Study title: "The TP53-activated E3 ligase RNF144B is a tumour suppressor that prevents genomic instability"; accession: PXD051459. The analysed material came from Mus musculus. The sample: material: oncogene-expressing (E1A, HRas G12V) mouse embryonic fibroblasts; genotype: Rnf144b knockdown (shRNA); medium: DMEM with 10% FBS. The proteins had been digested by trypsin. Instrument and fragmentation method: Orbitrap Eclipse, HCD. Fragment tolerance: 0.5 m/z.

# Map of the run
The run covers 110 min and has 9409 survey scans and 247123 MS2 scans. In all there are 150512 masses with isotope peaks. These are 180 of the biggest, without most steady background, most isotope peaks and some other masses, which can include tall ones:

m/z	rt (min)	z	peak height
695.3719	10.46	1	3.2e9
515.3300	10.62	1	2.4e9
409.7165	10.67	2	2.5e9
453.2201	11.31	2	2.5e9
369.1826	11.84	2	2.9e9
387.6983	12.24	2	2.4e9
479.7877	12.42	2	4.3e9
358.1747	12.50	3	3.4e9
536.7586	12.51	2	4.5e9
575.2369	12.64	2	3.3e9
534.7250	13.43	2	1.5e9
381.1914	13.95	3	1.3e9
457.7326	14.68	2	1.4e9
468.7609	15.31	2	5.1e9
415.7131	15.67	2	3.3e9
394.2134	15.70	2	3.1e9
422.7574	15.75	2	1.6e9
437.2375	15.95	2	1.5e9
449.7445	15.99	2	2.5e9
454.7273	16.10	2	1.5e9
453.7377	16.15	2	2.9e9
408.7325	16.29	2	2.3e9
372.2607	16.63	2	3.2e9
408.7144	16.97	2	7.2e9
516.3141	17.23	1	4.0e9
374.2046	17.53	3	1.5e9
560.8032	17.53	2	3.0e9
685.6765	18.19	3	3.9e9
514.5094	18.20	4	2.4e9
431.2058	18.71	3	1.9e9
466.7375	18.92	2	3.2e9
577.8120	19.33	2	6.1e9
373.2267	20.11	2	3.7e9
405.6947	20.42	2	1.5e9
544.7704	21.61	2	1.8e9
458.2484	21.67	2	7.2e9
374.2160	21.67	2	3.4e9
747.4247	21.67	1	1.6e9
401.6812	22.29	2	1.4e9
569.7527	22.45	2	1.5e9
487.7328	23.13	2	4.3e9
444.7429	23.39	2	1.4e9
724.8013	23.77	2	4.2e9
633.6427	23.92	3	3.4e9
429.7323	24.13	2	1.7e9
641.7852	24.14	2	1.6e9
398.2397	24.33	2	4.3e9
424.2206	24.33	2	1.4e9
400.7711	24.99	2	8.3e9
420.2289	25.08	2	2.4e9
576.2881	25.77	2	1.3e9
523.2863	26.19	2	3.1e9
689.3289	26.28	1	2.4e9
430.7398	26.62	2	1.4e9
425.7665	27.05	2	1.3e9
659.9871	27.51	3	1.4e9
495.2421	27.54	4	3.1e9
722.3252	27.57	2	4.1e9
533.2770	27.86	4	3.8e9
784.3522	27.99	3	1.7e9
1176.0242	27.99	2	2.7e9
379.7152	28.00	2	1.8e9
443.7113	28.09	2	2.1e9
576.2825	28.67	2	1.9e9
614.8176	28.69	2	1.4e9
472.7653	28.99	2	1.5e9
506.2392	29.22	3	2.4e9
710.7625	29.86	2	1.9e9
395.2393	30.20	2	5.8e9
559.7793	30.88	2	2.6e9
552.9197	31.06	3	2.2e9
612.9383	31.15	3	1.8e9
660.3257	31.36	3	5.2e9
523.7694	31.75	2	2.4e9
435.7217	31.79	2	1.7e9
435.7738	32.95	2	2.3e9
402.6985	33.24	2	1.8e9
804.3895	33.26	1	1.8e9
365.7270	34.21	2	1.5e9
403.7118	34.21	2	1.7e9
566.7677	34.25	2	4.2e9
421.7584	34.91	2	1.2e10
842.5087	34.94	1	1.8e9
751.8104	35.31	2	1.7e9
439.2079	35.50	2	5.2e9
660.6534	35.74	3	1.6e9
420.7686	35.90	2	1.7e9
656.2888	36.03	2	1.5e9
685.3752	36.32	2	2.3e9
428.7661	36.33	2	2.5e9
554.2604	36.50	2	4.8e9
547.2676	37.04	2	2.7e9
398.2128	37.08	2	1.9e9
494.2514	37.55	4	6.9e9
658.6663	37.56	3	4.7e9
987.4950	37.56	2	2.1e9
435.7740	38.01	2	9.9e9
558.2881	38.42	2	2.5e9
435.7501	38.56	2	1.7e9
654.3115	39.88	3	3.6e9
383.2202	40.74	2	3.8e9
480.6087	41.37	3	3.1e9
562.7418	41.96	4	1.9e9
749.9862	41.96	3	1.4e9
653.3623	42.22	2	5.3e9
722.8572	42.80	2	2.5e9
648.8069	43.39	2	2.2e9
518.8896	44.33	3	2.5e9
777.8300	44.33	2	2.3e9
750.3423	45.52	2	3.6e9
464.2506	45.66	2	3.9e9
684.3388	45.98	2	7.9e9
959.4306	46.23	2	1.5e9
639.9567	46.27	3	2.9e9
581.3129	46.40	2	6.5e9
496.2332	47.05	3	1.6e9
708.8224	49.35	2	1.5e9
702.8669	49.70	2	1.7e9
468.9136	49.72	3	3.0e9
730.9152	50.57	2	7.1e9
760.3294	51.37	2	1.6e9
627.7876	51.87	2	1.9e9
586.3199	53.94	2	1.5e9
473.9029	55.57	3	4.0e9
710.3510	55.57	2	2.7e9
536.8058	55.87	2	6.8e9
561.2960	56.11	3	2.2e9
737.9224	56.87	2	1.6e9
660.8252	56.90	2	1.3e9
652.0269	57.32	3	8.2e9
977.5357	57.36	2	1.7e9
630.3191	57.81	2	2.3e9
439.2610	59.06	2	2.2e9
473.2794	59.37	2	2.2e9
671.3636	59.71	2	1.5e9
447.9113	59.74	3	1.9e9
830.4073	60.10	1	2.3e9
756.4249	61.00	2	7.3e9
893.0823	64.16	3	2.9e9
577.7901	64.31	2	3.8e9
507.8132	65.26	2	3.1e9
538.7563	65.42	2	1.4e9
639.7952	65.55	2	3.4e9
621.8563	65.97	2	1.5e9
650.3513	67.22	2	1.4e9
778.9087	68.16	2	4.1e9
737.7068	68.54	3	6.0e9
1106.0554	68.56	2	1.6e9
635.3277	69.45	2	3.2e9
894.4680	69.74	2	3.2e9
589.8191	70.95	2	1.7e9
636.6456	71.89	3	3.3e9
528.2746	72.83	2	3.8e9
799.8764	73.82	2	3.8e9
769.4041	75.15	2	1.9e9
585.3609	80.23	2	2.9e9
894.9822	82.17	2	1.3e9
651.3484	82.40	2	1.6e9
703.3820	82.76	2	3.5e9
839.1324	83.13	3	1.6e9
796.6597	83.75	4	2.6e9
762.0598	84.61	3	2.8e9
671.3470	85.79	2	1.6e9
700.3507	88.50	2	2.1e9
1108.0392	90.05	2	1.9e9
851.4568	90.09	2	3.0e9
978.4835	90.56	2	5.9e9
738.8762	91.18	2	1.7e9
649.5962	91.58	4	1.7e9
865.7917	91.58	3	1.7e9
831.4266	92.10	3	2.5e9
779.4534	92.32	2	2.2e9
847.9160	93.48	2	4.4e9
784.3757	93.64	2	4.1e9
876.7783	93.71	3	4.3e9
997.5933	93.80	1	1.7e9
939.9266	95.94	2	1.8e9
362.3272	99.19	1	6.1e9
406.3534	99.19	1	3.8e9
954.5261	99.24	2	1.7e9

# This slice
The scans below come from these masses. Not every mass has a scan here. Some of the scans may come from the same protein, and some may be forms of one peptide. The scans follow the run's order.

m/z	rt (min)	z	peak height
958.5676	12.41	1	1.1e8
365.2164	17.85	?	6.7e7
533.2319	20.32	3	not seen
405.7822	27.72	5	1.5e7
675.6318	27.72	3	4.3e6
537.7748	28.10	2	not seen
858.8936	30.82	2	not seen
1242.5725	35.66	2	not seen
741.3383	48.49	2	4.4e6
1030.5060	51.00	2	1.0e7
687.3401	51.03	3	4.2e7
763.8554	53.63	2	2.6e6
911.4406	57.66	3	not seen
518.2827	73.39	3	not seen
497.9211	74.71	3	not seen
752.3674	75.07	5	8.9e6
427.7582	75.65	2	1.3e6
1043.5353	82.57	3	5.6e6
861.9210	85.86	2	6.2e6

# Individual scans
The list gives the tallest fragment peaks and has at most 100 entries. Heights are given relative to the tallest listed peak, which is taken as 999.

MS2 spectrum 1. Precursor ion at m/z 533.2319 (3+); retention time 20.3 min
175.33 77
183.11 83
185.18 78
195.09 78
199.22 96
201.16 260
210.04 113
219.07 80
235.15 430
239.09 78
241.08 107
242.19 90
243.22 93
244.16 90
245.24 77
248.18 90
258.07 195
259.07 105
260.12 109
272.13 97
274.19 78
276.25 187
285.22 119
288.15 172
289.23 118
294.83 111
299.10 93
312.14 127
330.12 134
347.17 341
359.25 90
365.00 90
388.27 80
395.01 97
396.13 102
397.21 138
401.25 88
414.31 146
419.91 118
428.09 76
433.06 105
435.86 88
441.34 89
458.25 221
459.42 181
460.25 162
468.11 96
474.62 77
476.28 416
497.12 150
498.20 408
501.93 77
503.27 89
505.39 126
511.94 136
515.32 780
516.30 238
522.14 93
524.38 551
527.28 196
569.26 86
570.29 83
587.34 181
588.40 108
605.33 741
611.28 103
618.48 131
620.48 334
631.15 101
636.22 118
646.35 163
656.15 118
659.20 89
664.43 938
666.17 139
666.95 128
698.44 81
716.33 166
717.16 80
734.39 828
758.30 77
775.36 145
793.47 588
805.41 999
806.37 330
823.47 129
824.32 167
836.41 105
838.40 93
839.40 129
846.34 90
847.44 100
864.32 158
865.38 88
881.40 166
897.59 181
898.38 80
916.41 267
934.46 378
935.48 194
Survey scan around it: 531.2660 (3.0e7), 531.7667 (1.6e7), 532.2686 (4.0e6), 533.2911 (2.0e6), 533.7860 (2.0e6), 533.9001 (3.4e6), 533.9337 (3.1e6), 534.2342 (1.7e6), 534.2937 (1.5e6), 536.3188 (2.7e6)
Ion assignments: y2 = 276.25; y3 = 347.17; y5 = 605.33; y6 = 734.39; y7 = 805.41; y8 = 934.46; b2 = 235.15; b4++ = 195.09; b7 = 664.43; b8 = 793.47; b8++ = 397.21; y5-H2O = 587.34; y6-H2O = 716.33; b3-H2O = 274.19; b6-H2O = 515.32; b5-H2O or y4-H2O = 458.25; y4 or b5 = 476.28; b6-H2O isotope = 516.30; y6-H2O isotope = 717.16; y7 isotope = 806.37; y8 isotope = 935.48
Leading candidate: HPGPSGMEAEEEAEK (confidence 0.99)
Source protein: Phostensin (Ppp1r18, Q8BQ30)

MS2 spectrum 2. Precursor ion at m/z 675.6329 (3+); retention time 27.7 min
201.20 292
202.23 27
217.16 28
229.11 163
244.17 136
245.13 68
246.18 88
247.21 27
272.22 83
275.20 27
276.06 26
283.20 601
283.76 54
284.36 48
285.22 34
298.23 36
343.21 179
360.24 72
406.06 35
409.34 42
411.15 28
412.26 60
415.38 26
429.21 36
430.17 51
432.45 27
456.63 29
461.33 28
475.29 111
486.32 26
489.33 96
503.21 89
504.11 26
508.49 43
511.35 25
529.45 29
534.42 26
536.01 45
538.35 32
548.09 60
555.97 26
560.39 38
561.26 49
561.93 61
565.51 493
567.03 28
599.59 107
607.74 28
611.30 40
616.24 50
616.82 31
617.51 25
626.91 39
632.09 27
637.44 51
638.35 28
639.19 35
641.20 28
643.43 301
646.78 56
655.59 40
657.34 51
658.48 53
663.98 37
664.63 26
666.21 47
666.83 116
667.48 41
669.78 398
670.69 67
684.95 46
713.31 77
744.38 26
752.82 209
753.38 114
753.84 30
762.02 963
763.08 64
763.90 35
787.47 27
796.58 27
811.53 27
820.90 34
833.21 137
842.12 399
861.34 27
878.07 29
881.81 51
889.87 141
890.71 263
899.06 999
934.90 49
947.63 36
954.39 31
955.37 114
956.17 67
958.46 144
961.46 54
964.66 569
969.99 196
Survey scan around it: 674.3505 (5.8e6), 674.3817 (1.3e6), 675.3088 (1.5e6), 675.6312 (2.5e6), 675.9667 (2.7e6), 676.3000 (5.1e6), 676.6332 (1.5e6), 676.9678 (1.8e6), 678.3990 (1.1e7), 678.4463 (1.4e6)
Ion assignments: y2 = 272.22; y4 = 565.51; y4++ = 283.20; y7 = 958.46; y12++ = 762.02; y13++ = 842.12; y14++ = 899.06; y15++ = 964.66; y15+++ = 643.43; b2 = 229.11; b3 = 343.21; b4 = 503.21; b6 = 657.34; b8 = 954.39; a2 = 201.20; b10++ or y14+++ = 599.59; precursor-H2O+++ = 669.78; b4 isotope = 504.11
Leading candidate: PMNC[Carbamidomethyl]PGHC[Carbamidomethyl]LMFDHRPR (confidence 0.99)
Source protein: Threonine--tRNA ligase 1, cytoplasmic (Tars1, Q9D0R2)

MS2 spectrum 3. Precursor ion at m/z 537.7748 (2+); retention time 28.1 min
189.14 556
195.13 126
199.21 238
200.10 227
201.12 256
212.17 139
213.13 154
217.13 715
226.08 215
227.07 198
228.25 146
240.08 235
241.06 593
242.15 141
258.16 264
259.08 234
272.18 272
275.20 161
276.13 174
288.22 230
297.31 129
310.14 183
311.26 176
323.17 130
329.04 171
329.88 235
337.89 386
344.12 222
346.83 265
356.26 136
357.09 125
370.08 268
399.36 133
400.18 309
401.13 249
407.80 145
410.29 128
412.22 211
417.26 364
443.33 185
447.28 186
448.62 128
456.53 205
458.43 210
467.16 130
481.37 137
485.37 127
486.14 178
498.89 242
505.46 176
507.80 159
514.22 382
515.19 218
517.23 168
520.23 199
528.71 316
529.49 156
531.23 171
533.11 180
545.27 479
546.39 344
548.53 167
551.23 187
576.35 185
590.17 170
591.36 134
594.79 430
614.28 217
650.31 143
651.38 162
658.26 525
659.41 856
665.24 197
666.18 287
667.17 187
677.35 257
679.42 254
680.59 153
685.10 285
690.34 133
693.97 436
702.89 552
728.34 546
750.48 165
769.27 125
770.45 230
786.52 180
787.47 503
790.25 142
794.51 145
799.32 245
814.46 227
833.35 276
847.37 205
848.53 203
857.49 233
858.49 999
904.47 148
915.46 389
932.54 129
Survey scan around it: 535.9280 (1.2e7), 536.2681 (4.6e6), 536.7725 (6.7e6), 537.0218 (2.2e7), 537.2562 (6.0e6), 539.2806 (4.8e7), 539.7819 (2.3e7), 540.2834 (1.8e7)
Ion assignments: y3 = 417.26; y5 = 659.41; y6 = 787.47; y7 = 858.49; b2 = 217.13; b6 = 658.26; a2 = 189.14; y2 or b3 = 288.22; y6-NH3 or b7-NH3 = 770.45; precursor-H2O++ = 528.71
Leading candidate: SEAQLQ[Deamidated]EIR (confidence 0.65); SEAQ[Deamidated]LQEIR (confidence 0.30)
Source protein: Nuclear pore complex protein Nup214 (Nup214, Q80U93)

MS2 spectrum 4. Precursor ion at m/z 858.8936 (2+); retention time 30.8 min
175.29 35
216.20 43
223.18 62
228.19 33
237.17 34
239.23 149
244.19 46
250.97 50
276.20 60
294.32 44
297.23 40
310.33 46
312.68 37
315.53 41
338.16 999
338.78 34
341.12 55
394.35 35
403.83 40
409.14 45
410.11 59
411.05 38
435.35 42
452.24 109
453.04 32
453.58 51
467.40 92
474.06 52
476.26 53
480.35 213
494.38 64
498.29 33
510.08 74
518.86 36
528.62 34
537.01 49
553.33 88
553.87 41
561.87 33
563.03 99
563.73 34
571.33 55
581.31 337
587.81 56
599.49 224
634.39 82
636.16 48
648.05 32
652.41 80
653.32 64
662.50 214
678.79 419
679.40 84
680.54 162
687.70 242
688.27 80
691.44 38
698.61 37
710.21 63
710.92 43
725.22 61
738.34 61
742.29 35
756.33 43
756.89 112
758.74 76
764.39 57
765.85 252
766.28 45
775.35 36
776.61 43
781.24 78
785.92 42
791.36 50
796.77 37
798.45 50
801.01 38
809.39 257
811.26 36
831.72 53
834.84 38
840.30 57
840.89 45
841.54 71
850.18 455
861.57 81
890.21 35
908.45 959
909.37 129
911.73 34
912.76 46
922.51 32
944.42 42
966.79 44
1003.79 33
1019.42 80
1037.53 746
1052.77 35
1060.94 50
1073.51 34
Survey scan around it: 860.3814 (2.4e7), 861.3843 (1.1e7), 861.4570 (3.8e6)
Ion assignments: y1 = 175.29; y2 = 338.16; y8 = 908.45; y9 = 1037.53; y12++ = 688.27; y14++ = 765.85; b3 = 244.19; b5 = 480.35; b7 = 680.54; b8 = 809.39; y14-H2O++ = 756.89; b7-H2O = 662.50; b8-H2O = 791.36; a3 = 216.20; a5 = 452.24; a6 = 553.33; a7 = 652.41; y5 or b6 = 581.31; precursor-H2O++ = 850.18; y8 isotope = 909.37
Leading candidate: ADGVHTVEPTEAGDYR (confidence 0.99)
Source protein: Transmembrane emp24 domain-containing protein 1 (Tmed1, Q3V009)

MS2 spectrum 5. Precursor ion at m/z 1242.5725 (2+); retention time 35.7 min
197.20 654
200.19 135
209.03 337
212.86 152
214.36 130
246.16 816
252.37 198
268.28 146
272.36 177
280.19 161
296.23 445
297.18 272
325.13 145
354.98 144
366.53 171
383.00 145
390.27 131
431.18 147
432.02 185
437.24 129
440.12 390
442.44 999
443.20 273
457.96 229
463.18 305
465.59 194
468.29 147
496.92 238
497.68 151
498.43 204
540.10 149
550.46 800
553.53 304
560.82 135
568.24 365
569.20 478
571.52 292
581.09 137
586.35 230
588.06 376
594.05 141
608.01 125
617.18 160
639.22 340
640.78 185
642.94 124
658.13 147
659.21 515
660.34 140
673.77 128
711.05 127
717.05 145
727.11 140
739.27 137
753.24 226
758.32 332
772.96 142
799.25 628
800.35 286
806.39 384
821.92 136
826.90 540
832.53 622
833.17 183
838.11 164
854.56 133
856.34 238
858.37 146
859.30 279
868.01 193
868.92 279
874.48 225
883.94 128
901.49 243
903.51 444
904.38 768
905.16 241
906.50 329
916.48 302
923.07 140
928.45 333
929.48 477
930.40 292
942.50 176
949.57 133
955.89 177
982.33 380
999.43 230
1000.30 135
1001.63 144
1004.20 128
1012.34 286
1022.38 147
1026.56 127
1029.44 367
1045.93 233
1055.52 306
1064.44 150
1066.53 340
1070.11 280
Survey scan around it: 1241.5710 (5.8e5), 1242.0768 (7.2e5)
Ion assignments: y2 = 246.16; y4 = 442.44; y5 = 571.52; y7 = 832.53; y8 = 903.51; b2 = 209.03; b3 = 296.23; b4 = 383.00; b5 = 440.12; b7 = 568.24; b8 = 639.22; b9 = 799.25; b10 = 928.45; b11 = 999.43; a3 = 268.28; b9 isotope = 800.35; b11 isotope = 1000.30
Leading candidate: AHSSGGAAC[Carbamidomethyl]EATGPEPVATC[Carbamidomethyl]EPVVK via the M+2 peak (confidence 0.99)
Source protein: 2',5'-phosphodiesterase 12 (Pde12, Q3TIU4)

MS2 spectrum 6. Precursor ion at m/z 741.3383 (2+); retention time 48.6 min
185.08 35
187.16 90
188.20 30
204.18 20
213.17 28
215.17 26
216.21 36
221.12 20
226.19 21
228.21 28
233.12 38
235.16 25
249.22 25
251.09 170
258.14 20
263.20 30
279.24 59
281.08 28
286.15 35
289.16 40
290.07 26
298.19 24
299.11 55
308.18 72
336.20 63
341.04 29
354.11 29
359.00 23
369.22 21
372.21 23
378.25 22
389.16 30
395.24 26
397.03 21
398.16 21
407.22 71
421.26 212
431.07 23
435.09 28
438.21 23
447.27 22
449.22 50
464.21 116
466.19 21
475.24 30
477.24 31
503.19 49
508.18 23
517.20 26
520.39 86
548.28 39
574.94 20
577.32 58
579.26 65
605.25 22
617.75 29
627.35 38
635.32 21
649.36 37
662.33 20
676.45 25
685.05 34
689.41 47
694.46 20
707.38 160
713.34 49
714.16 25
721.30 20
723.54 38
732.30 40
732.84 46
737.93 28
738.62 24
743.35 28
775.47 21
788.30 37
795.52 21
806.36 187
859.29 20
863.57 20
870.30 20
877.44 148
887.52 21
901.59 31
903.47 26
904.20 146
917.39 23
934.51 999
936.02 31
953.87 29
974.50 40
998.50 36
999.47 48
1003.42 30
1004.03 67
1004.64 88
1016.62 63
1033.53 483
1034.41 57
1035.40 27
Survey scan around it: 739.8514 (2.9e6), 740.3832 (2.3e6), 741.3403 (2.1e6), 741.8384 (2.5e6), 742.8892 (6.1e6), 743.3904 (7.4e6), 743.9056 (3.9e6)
Ion assignments: y3 = 464.21; y4 = 579.26; y5 = 707.38; y6 = 806.36; y7 = 877.44; y8 = 934.51; y9 = 1033.53; b4 = 449.22; b5 = 548.28; b6 = 605.25; b7 = 676.45; b8 = 775.47; b9 = 903.47; y8-NH3 = 917.39; a3 = 258.14; a4 = 421.26; a5 = 520.39; y9 isotope = 1034.41
Leading candidate: LGN[Deamidated]YVGAVQDC[Carbamidomethyl]ER (confidence 0.98)
Source protein: Small glutamine-rich tetratricopeptide repeat-containing protein alpha (Sgta, Q8BJU0)

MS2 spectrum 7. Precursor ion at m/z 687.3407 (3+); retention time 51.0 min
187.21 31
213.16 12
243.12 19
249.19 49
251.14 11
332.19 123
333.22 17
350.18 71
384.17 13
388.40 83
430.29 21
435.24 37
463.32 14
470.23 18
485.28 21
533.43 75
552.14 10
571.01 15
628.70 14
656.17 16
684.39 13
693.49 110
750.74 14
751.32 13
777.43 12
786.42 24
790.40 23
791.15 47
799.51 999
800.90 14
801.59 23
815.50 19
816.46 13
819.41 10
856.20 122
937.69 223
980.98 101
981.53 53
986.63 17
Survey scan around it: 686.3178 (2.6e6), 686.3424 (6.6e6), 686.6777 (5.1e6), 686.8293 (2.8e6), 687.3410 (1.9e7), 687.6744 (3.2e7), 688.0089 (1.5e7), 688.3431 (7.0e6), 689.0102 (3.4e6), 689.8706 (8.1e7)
Ion assignments: y3 = 388.40; y12++ = 693.49; y14++ = 799.51; y14+++ = 533.43; y15++ = 856.20; y16++ = 937.69; y17++ = 980.98; b2 = 187.21; b3 = 350.18; y4-H2O = 485.28; y14-H2O++ = 790.40; b3-H2O = 332.19; a4 = 435.24
Leading candidate: VSYIPDEQITQGPEN[Deamidated]GRR (confidence 0.85)
Source protein: Insulin-like growth factor 2 mRNA-binding protein 1 (Igf2bp1, O88477)

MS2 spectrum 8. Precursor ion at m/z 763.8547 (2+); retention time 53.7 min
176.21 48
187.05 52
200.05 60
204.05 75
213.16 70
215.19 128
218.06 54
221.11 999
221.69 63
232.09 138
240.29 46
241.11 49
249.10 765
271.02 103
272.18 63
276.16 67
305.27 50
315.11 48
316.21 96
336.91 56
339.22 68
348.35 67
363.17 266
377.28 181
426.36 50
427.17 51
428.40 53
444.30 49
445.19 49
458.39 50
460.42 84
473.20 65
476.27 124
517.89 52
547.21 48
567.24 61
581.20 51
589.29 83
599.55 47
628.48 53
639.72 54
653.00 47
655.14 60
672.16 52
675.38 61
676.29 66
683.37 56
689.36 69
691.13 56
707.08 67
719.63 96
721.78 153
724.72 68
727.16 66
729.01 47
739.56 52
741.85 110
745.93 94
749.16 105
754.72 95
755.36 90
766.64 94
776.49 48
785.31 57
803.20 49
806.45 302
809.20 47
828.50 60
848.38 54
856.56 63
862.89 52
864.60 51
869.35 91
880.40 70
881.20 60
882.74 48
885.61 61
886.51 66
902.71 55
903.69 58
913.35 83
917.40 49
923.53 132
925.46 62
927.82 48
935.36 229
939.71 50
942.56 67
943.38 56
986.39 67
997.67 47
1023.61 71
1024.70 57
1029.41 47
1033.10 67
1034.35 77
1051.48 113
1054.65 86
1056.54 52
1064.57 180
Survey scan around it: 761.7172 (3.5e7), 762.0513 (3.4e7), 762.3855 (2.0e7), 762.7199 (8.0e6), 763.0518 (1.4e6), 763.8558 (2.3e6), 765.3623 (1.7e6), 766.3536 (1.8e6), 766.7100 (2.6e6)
Ion assignments: y2 = 276.16; y3 = 377.28; y4 = 476.27; y5 = 589.29; y7 = 806.45; y8 = 935.36; y9 = 1064.57; b2 = 249.10; b3 = 348.35; b9 = 1051.48; b2-NH3 = 232.09; b4-H2O = 445.19; a2 = 221.11; precursor-H2O++ = 754.72
Leading candidate: TFVDEEGC[Carbamidomethyl]IVTEK (confidence 0.99)
Source protein: DNA polymerase delta subunit 3 (Pold3, Q9EQ28)

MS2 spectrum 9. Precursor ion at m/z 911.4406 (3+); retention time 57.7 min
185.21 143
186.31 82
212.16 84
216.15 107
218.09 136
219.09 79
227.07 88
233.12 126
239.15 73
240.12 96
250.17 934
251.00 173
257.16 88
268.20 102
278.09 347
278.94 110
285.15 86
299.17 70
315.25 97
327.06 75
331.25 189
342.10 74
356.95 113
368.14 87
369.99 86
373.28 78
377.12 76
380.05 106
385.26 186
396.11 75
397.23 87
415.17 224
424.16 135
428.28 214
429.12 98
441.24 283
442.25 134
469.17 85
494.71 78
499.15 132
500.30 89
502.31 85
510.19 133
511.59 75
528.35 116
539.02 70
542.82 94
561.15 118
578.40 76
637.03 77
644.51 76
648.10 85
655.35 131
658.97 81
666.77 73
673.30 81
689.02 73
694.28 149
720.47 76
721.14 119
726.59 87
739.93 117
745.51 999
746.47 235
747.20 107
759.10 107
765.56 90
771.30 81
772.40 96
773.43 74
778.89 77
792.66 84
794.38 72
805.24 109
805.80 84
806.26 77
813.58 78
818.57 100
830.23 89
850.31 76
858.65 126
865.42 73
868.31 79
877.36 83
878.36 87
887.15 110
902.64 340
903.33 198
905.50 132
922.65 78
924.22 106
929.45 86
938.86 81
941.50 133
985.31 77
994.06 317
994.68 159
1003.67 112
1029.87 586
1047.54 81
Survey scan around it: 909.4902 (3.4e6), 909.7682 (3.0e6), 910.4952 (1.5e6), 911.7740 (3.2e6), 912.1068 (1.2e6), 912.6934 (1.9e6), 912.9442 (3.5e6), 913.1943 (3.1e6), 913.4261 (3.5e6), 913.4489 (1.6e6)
Ion assignments: y2 = 218.09; y3 = 331.25; y7 = 745.51; y7++ = 373.28; y8 = 858.65; y18++ = 994.06; y19++ = 1029.87; b2 = 278.09; b3 = 441.24; b4 = 528.35; b11++ = 673.30; b3-NH3 = 424.16; b4-H2O = 510.19; a2 = 250.17
Leading candidate: NYYSFASQQQKPEDSTIPSTELAK (confidence 0.99)
Source protein: 26S proteasome non-ATPase regulatory subunit 8 (Psmd8, Q9CX56)

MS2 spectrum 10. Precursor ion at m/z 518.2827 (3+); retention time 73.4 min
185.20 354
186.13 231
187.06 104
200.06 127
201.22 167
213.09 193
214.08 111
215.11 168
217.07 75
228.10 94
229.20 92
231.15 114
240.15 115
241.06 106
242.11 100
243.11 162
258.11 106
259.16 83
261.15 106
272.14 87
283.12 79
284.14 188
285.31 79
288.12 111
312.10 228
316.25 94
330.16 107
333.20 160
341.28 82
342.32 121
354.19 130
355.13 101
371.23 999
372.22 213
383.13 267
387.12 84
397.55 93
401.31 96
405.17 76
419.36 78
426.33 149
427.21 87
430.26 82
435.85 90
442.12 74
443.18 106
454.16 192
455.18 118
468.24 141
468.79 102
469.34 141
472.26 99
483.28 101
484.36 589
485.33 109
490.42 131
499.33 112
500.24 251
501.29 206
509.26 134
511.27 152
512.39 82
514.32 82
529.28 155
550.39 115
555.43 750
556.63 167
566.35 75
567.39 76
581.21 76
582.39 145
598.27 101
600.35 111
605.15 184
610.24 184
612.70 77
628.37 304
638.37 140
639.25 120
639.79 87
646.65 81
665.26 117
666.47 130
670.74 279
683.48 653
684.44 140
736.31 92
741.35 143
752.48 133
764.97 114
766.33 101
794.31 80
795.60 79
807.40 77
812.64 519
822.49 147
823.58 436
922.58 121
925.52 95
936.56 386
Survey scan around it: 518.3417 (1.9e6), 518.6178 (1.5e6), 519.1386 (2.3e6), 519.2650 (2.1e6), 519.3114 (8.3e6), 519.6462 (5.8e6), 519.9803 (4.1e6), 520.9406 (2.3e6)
Ion assignments: y4 = 484.36; y5 = 555.43; y6 = 683.48; y7 = 812.64; y8 = 925.52; y12++ = 612.70; b3 = 330.16; b4 = 401.31; b5 = 472.26; b6 = 529.28; b7 = 628.37; b8 = 741.35; b9++ = 435.85; y6-NH3 = 666.47; b6-H2O = 511.27; a2 = 231.15; y3 or b8++ = 371.23; y4 isotope = 485.33; y6 isotope = 684.44
Leading candidate: EEAAAGVLEQAIPVR (confidence 0.99)
Source protein: Exosome complex component 10 (Exosc10, P56960)

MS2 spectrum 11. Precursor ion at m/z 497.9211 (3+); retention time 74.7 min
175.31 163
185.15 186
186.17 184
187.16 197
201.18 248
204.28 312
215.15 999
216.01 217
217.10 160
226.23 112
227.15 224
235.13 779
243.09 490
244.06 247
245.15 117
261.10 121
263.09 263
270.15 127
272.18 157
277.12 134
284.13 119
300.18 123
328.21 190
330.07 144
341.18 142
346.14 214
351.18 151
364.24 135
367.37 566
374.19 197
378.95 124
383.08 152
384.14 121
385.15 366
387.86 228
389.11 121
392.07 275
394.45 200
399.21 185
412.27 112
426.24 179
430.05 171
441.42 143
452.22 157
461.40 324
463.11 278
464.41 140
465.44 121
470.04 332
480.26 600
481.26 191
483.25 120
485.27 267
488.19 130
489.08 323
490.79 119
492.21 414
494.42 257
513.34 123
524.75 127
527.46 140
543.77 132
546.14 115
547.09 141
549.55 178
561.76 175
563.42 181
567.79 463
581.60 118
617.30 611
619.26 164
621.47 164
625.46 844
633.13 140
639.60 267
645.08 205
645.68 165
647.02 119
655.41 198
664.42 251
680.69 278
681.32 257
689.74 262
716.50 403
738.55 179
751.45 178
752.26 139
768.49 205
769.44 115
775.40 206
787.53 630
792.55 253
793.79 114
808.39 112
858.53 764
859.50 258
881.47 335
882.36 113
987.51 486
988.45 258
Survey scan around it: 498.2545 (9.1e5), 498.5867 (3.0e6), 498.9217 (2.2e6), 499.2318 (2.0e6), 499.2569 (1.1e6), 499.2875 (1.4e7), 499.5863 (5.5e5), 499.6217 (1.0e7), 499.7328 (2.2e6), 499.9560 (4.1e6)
Ion assignments: y2 = 204.28; y3 = 367.37; y4 = 480.26; y5 = 617.30; y6 = 716.50; y7 = 787.53; y7++ = 394.45; y8 = 858.53; y8++ = 430.05; y9 = 987.51; y9++ = 494.42; y10++ = 567.79; y11++ = 625.46; b2 = 243.09; b10++ = 563.42; b11++ = 645.08; a2 = 215.15; precursor-H2O+++ = 492.21; y4 isotope = 481.26; y8 isotope = 859.50; y9 isotope = 988.45
Leading candidate: LEN[Deamidated]FEAAVHLYGK (confidence 0.99)
Source protein: Small glutamine-rich tetratricopeptide repeat-containing protein alpha (Sgta, Q8BJU0)

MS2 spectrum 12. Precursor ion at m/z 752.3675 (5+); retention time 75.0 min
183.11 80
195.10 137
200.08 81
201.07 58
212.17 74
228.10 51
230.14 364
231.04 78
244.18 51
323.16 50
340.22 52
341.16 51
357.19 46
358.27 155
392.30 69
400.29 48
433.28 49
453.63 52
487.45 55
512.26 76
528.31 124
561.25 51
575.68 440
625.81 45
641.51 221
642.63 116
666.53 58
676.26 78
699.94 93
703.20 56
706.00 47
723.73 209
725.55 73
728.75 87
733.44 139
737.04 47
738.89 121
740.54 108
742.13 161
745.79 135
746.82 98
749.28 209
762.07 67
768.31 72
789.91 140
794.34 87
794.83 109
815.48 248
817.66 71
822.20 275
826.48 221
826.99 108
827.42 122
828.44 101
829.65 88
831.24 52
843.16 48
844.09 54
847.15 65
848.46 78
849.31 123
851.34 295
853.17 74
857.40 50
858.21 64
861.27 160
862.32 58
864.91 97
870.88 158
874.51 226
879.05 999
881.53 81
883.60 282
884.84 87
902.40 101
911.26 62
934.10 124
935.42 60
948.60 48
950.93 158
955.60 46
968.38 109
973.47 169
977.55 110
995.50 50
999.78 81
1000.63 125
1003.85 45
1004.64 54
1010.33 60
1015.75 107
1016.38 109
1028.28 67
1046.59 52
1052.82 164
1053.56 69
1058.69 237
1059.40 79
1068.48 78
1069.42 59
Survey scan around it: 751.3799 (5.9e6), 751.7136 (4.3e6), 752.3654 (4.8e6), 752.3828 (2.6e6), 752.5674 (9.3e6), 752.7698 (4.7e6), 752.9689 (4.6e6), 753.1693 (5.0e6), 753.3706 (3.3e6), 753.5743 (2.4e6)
Ion assignments: y2 = 244.18; y3 = 400.29; y4 = 528.31; y5 = 641.51; y6 = 740.54; y8 = 955.60; y9 = 1052.82; y10++ = 575.68; y17++ = 1028.28; y18+++ = 728.75; y20+++ = 815.48; y25+++ = 1015.75; b2 = 230.14; b3 = 358.27; b15++ = 934.10; b2-H2O = 212.17; b3-H2O = 340.22; y5 isotope = 642.63
Leading candidate: TQQVEQDMFAHPYQYELDHFTPPQSVLQRPK (confidence 0.99)
Source protein: Exosome complex component 10 (Exosc10, P56960)

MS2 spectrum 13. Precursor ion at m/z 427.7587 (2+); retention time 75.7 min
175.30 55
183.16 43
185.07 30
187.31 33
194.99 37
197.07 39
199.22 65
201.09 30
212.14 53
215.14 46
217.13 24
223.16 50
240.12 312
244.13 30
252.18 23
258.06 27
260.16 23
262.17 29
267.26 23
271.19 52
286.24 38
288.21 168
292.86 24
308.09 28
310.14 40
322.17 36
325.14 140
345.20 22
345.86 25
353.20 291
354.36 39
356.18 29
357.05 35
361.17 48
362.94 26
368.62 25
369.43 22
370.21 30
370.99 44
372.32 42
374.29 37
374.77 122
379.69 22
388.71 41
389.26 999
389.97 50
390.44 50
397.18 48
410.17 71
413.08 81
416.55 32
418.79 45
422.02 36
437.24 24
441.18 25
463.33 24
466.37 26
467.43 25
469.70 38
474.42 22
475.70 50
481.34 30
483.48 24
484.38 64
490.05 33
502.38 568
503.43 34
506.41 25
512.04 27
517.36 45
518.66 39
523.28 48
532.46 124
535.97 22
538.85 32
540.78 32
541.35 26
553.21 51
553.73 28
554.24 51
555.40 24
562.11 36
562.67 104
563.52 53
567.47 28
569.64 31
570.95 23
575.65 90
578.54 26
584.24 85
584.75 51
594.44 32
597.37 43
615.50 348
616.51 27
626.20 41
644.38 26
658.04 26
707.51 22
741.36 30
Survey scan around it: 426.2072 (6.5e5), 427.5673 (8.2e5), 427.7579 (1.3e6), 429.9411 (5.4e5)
Ion assignments: y2 = 288.21; y3 = 389.26; y4 = 502.38; y5 = 615.50; b2 = 240.12; b3 = 353.20; b4 = 466.37; y4-H2O = 484.38; a2 = 212.14; a3 = 325.14; b3 isotope = 354.36; y4 isotope = 503.43; y5 isotope = 616.51
Leading candidate: [Gln->pyro-Glu]-QQLLTLR (confidence 0.90)
Source protein: Pachytene checkpoint protein 2 homolog (Trip13, Q3UA06)

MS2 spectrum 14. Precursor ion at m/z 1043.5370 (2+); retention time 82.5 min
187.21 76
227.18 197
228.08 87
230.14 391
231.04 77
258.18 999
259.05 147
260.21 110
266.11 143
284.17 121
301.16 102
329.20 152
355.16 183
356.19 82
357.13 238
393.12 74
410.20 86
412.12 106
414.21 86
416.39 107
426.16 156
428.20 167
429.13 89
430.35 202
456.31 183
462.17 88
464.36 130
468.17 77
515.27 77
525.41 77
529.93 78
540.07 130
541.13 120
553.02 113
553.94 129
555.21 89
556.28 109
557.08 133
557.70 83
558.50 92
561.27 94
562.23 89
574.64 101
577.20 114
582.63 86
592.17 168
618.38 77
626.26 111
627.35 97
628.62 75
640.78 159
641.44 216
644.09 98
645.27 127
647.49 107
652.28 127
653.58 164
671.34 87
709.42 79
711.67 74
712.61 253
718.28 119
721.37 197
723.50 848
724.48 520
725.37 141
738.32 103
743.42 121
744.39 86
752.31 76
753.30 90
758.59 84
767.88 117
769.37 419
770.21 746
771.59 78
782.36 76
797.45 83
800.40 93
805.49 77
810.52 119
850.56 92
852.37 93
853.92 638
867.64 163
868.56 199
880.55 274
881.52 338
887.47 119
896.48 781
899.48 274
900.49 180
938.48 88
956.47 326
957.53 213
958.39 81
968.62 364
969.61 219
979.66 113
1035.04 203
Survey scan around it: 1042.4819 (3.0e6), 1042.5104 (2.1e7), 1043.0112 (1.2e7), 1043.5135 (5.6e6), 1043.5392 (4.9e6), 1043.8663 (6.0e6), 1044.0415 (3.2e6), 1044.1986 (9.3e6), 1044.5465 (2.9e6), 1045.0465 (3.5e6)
Ion assignments: y3 = 416.39; y4 = 515.27; y6 = 743.42; y7 = 880.55; y8 = 979.66; b4 = 393.12; b6 = 652.28; b7 = 723.50; b8 = 852.37; b18++ = 956.47; a5 = 525.41; b7 isotope = 724.48
Leading candidate: [Gln->pyro-Glu]-QALPC[Carbamidomethyl]VAESPAVHVEVLQR (confidence 0.98)
Source protein: Pachytene checkpoint protein 2 homolog (Trip13, Q3UA06)

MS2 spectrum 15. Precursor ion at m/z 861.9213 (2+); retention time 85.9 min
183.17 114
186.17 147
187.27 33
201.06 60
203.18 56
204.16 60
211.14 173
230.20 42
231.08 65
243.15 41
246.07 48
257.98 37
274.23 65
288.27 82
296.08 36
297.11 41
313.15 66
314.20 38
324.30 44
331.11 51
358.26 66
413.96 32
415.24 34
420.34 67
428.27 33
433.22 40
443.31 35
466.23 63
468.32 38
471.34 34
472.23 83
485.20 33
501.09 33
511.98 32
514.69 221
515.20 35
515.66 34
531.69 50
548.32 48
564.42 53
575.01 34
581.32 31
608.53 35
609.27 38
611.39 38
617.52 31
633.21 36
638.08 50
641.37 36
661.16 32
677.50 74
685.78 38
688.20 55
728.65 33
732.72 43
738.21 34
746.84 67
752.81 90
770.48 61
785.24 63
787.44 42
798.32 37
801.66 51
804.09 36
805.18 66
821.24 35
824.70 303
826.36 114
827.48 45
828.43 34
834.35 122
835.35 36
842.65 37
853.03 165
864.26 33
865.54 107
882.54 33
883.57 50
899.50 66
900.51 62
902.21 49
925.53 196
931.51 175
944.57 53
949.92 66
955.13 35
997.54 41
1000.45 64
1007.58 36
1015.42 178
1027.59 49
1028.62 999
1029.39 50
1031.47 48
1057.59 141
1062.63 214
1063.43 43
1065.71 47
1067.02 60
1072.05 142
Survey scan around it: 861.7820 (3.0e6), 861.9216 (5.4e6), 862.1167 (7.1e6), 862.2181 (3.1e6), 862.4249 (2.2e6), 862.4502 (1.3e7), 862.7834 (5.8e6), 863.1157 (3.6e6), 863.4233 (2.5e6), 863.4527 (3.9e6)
Ion assignments: y2 = 288.27; y4 = 564.42; y5 = 677.50; y6 = 824.70; y7 = 925.53; y8 = 1062.63; b2 = 231.08; b4 = 433.22; b5 = 548.32; b7 = 798.32; b8 = 899.50; b4-H2O = 415.24; b9-H2O = 1028.62; a2 = 203.18; precursor-H2O++ = 853.03
Leading candidate: TESDDLHTFLFEIR (confidence 0.99)
Source protein: Nuclear pore complex protein Nup214 (Nup214, Q80U93)

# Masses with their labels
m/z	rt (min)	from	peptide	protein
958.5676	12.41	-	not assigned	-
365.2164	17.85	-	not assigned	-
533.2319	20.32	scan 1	HPGPSGMEAEEEAEK	Ppp1r18
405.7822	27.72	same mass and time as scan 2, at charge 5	PMNC[Carbamidomethyl]PGHC[Carbamidomethyl]LMFDHRPR	Tars1
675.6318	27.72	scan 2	PMNC[Carbamidomethyl]PGHC[Carbamidomethyl]LMFDHRPR	Tars1
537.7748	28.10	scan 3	SEAQLQ[Deamidated]EIR (site uncertain)	Nup214
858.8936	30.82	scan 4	ADGVHTVEPTEAGDYR	Tmed1
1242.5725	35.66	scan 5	AHSSGGAAC[Carbamidomethyl]EATGPEPVATC[Carbamidomethyl]EPVVK via the M+2 peak	Pde12
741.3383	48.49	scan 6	LGN[Deamidated]YVGAVQDC[Carbamidomethyl]ER	Sgta
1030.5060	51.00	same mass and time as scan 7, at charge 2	VSYIPDEQITQGPEN[Deamidated]GRR	Igf2bp1
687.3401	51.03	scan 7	VSYIPDEQITQGPEN[Deamidated]GRR	Igf2bp1
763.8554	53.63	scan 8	TFVDEEGC[Carbamidomethyl]IVTEK	Pold3
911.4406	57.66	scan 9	NYYSFASQQQKPEDSTIPSTELAK	Psmd8
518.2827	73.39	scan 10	EEAAAGVLEQAIPVR	Exosc10
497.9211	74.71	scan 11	LEN[Deamidated]FEAAVHLYGK	Sgta
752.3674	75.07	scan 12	TQQVEQDMFAHPYQYELDHFTPPQSVLQRPK	Exosc10
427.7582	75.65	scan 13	[Gln->pyro-Glu]-QQLLTLR	Trip13
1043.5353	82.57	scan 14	[Gln->pyro-Glu]-QALPC[Carbamidomethyl]VAESPAVHVEVLQR	Trip13
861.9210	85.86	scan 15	TESDDLHTFLFEIR	Nup214

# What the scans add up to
- Scans 3 and 15: 2 peptides of Nuclear pore complex protein Nup214 (Nup214, Q80U93). These scans cover residues 736-749 and 801-809 of its 2085 residues.
- Scans 6 and 11: 2 peptides of Small glutamine-rich tetratricopeptide repeat-containing protein alpha (Sgta, Q8BJU0). These scans cover residues 105-117 and 139-151 of its 315 residues.
- Scans 10 and 12: 2 peptides of Exosome complex component 10 (Exosc10, P56960). These scans cover residues 246-276 and 756-770 of its 887 residues.
- Scans 13 and 14: 2 peptides of Pachytene checkpoint protein 2 homolog (Trip13, Q3UA06). These scans cover residues 10-28 and 348-354 of its 432 residues.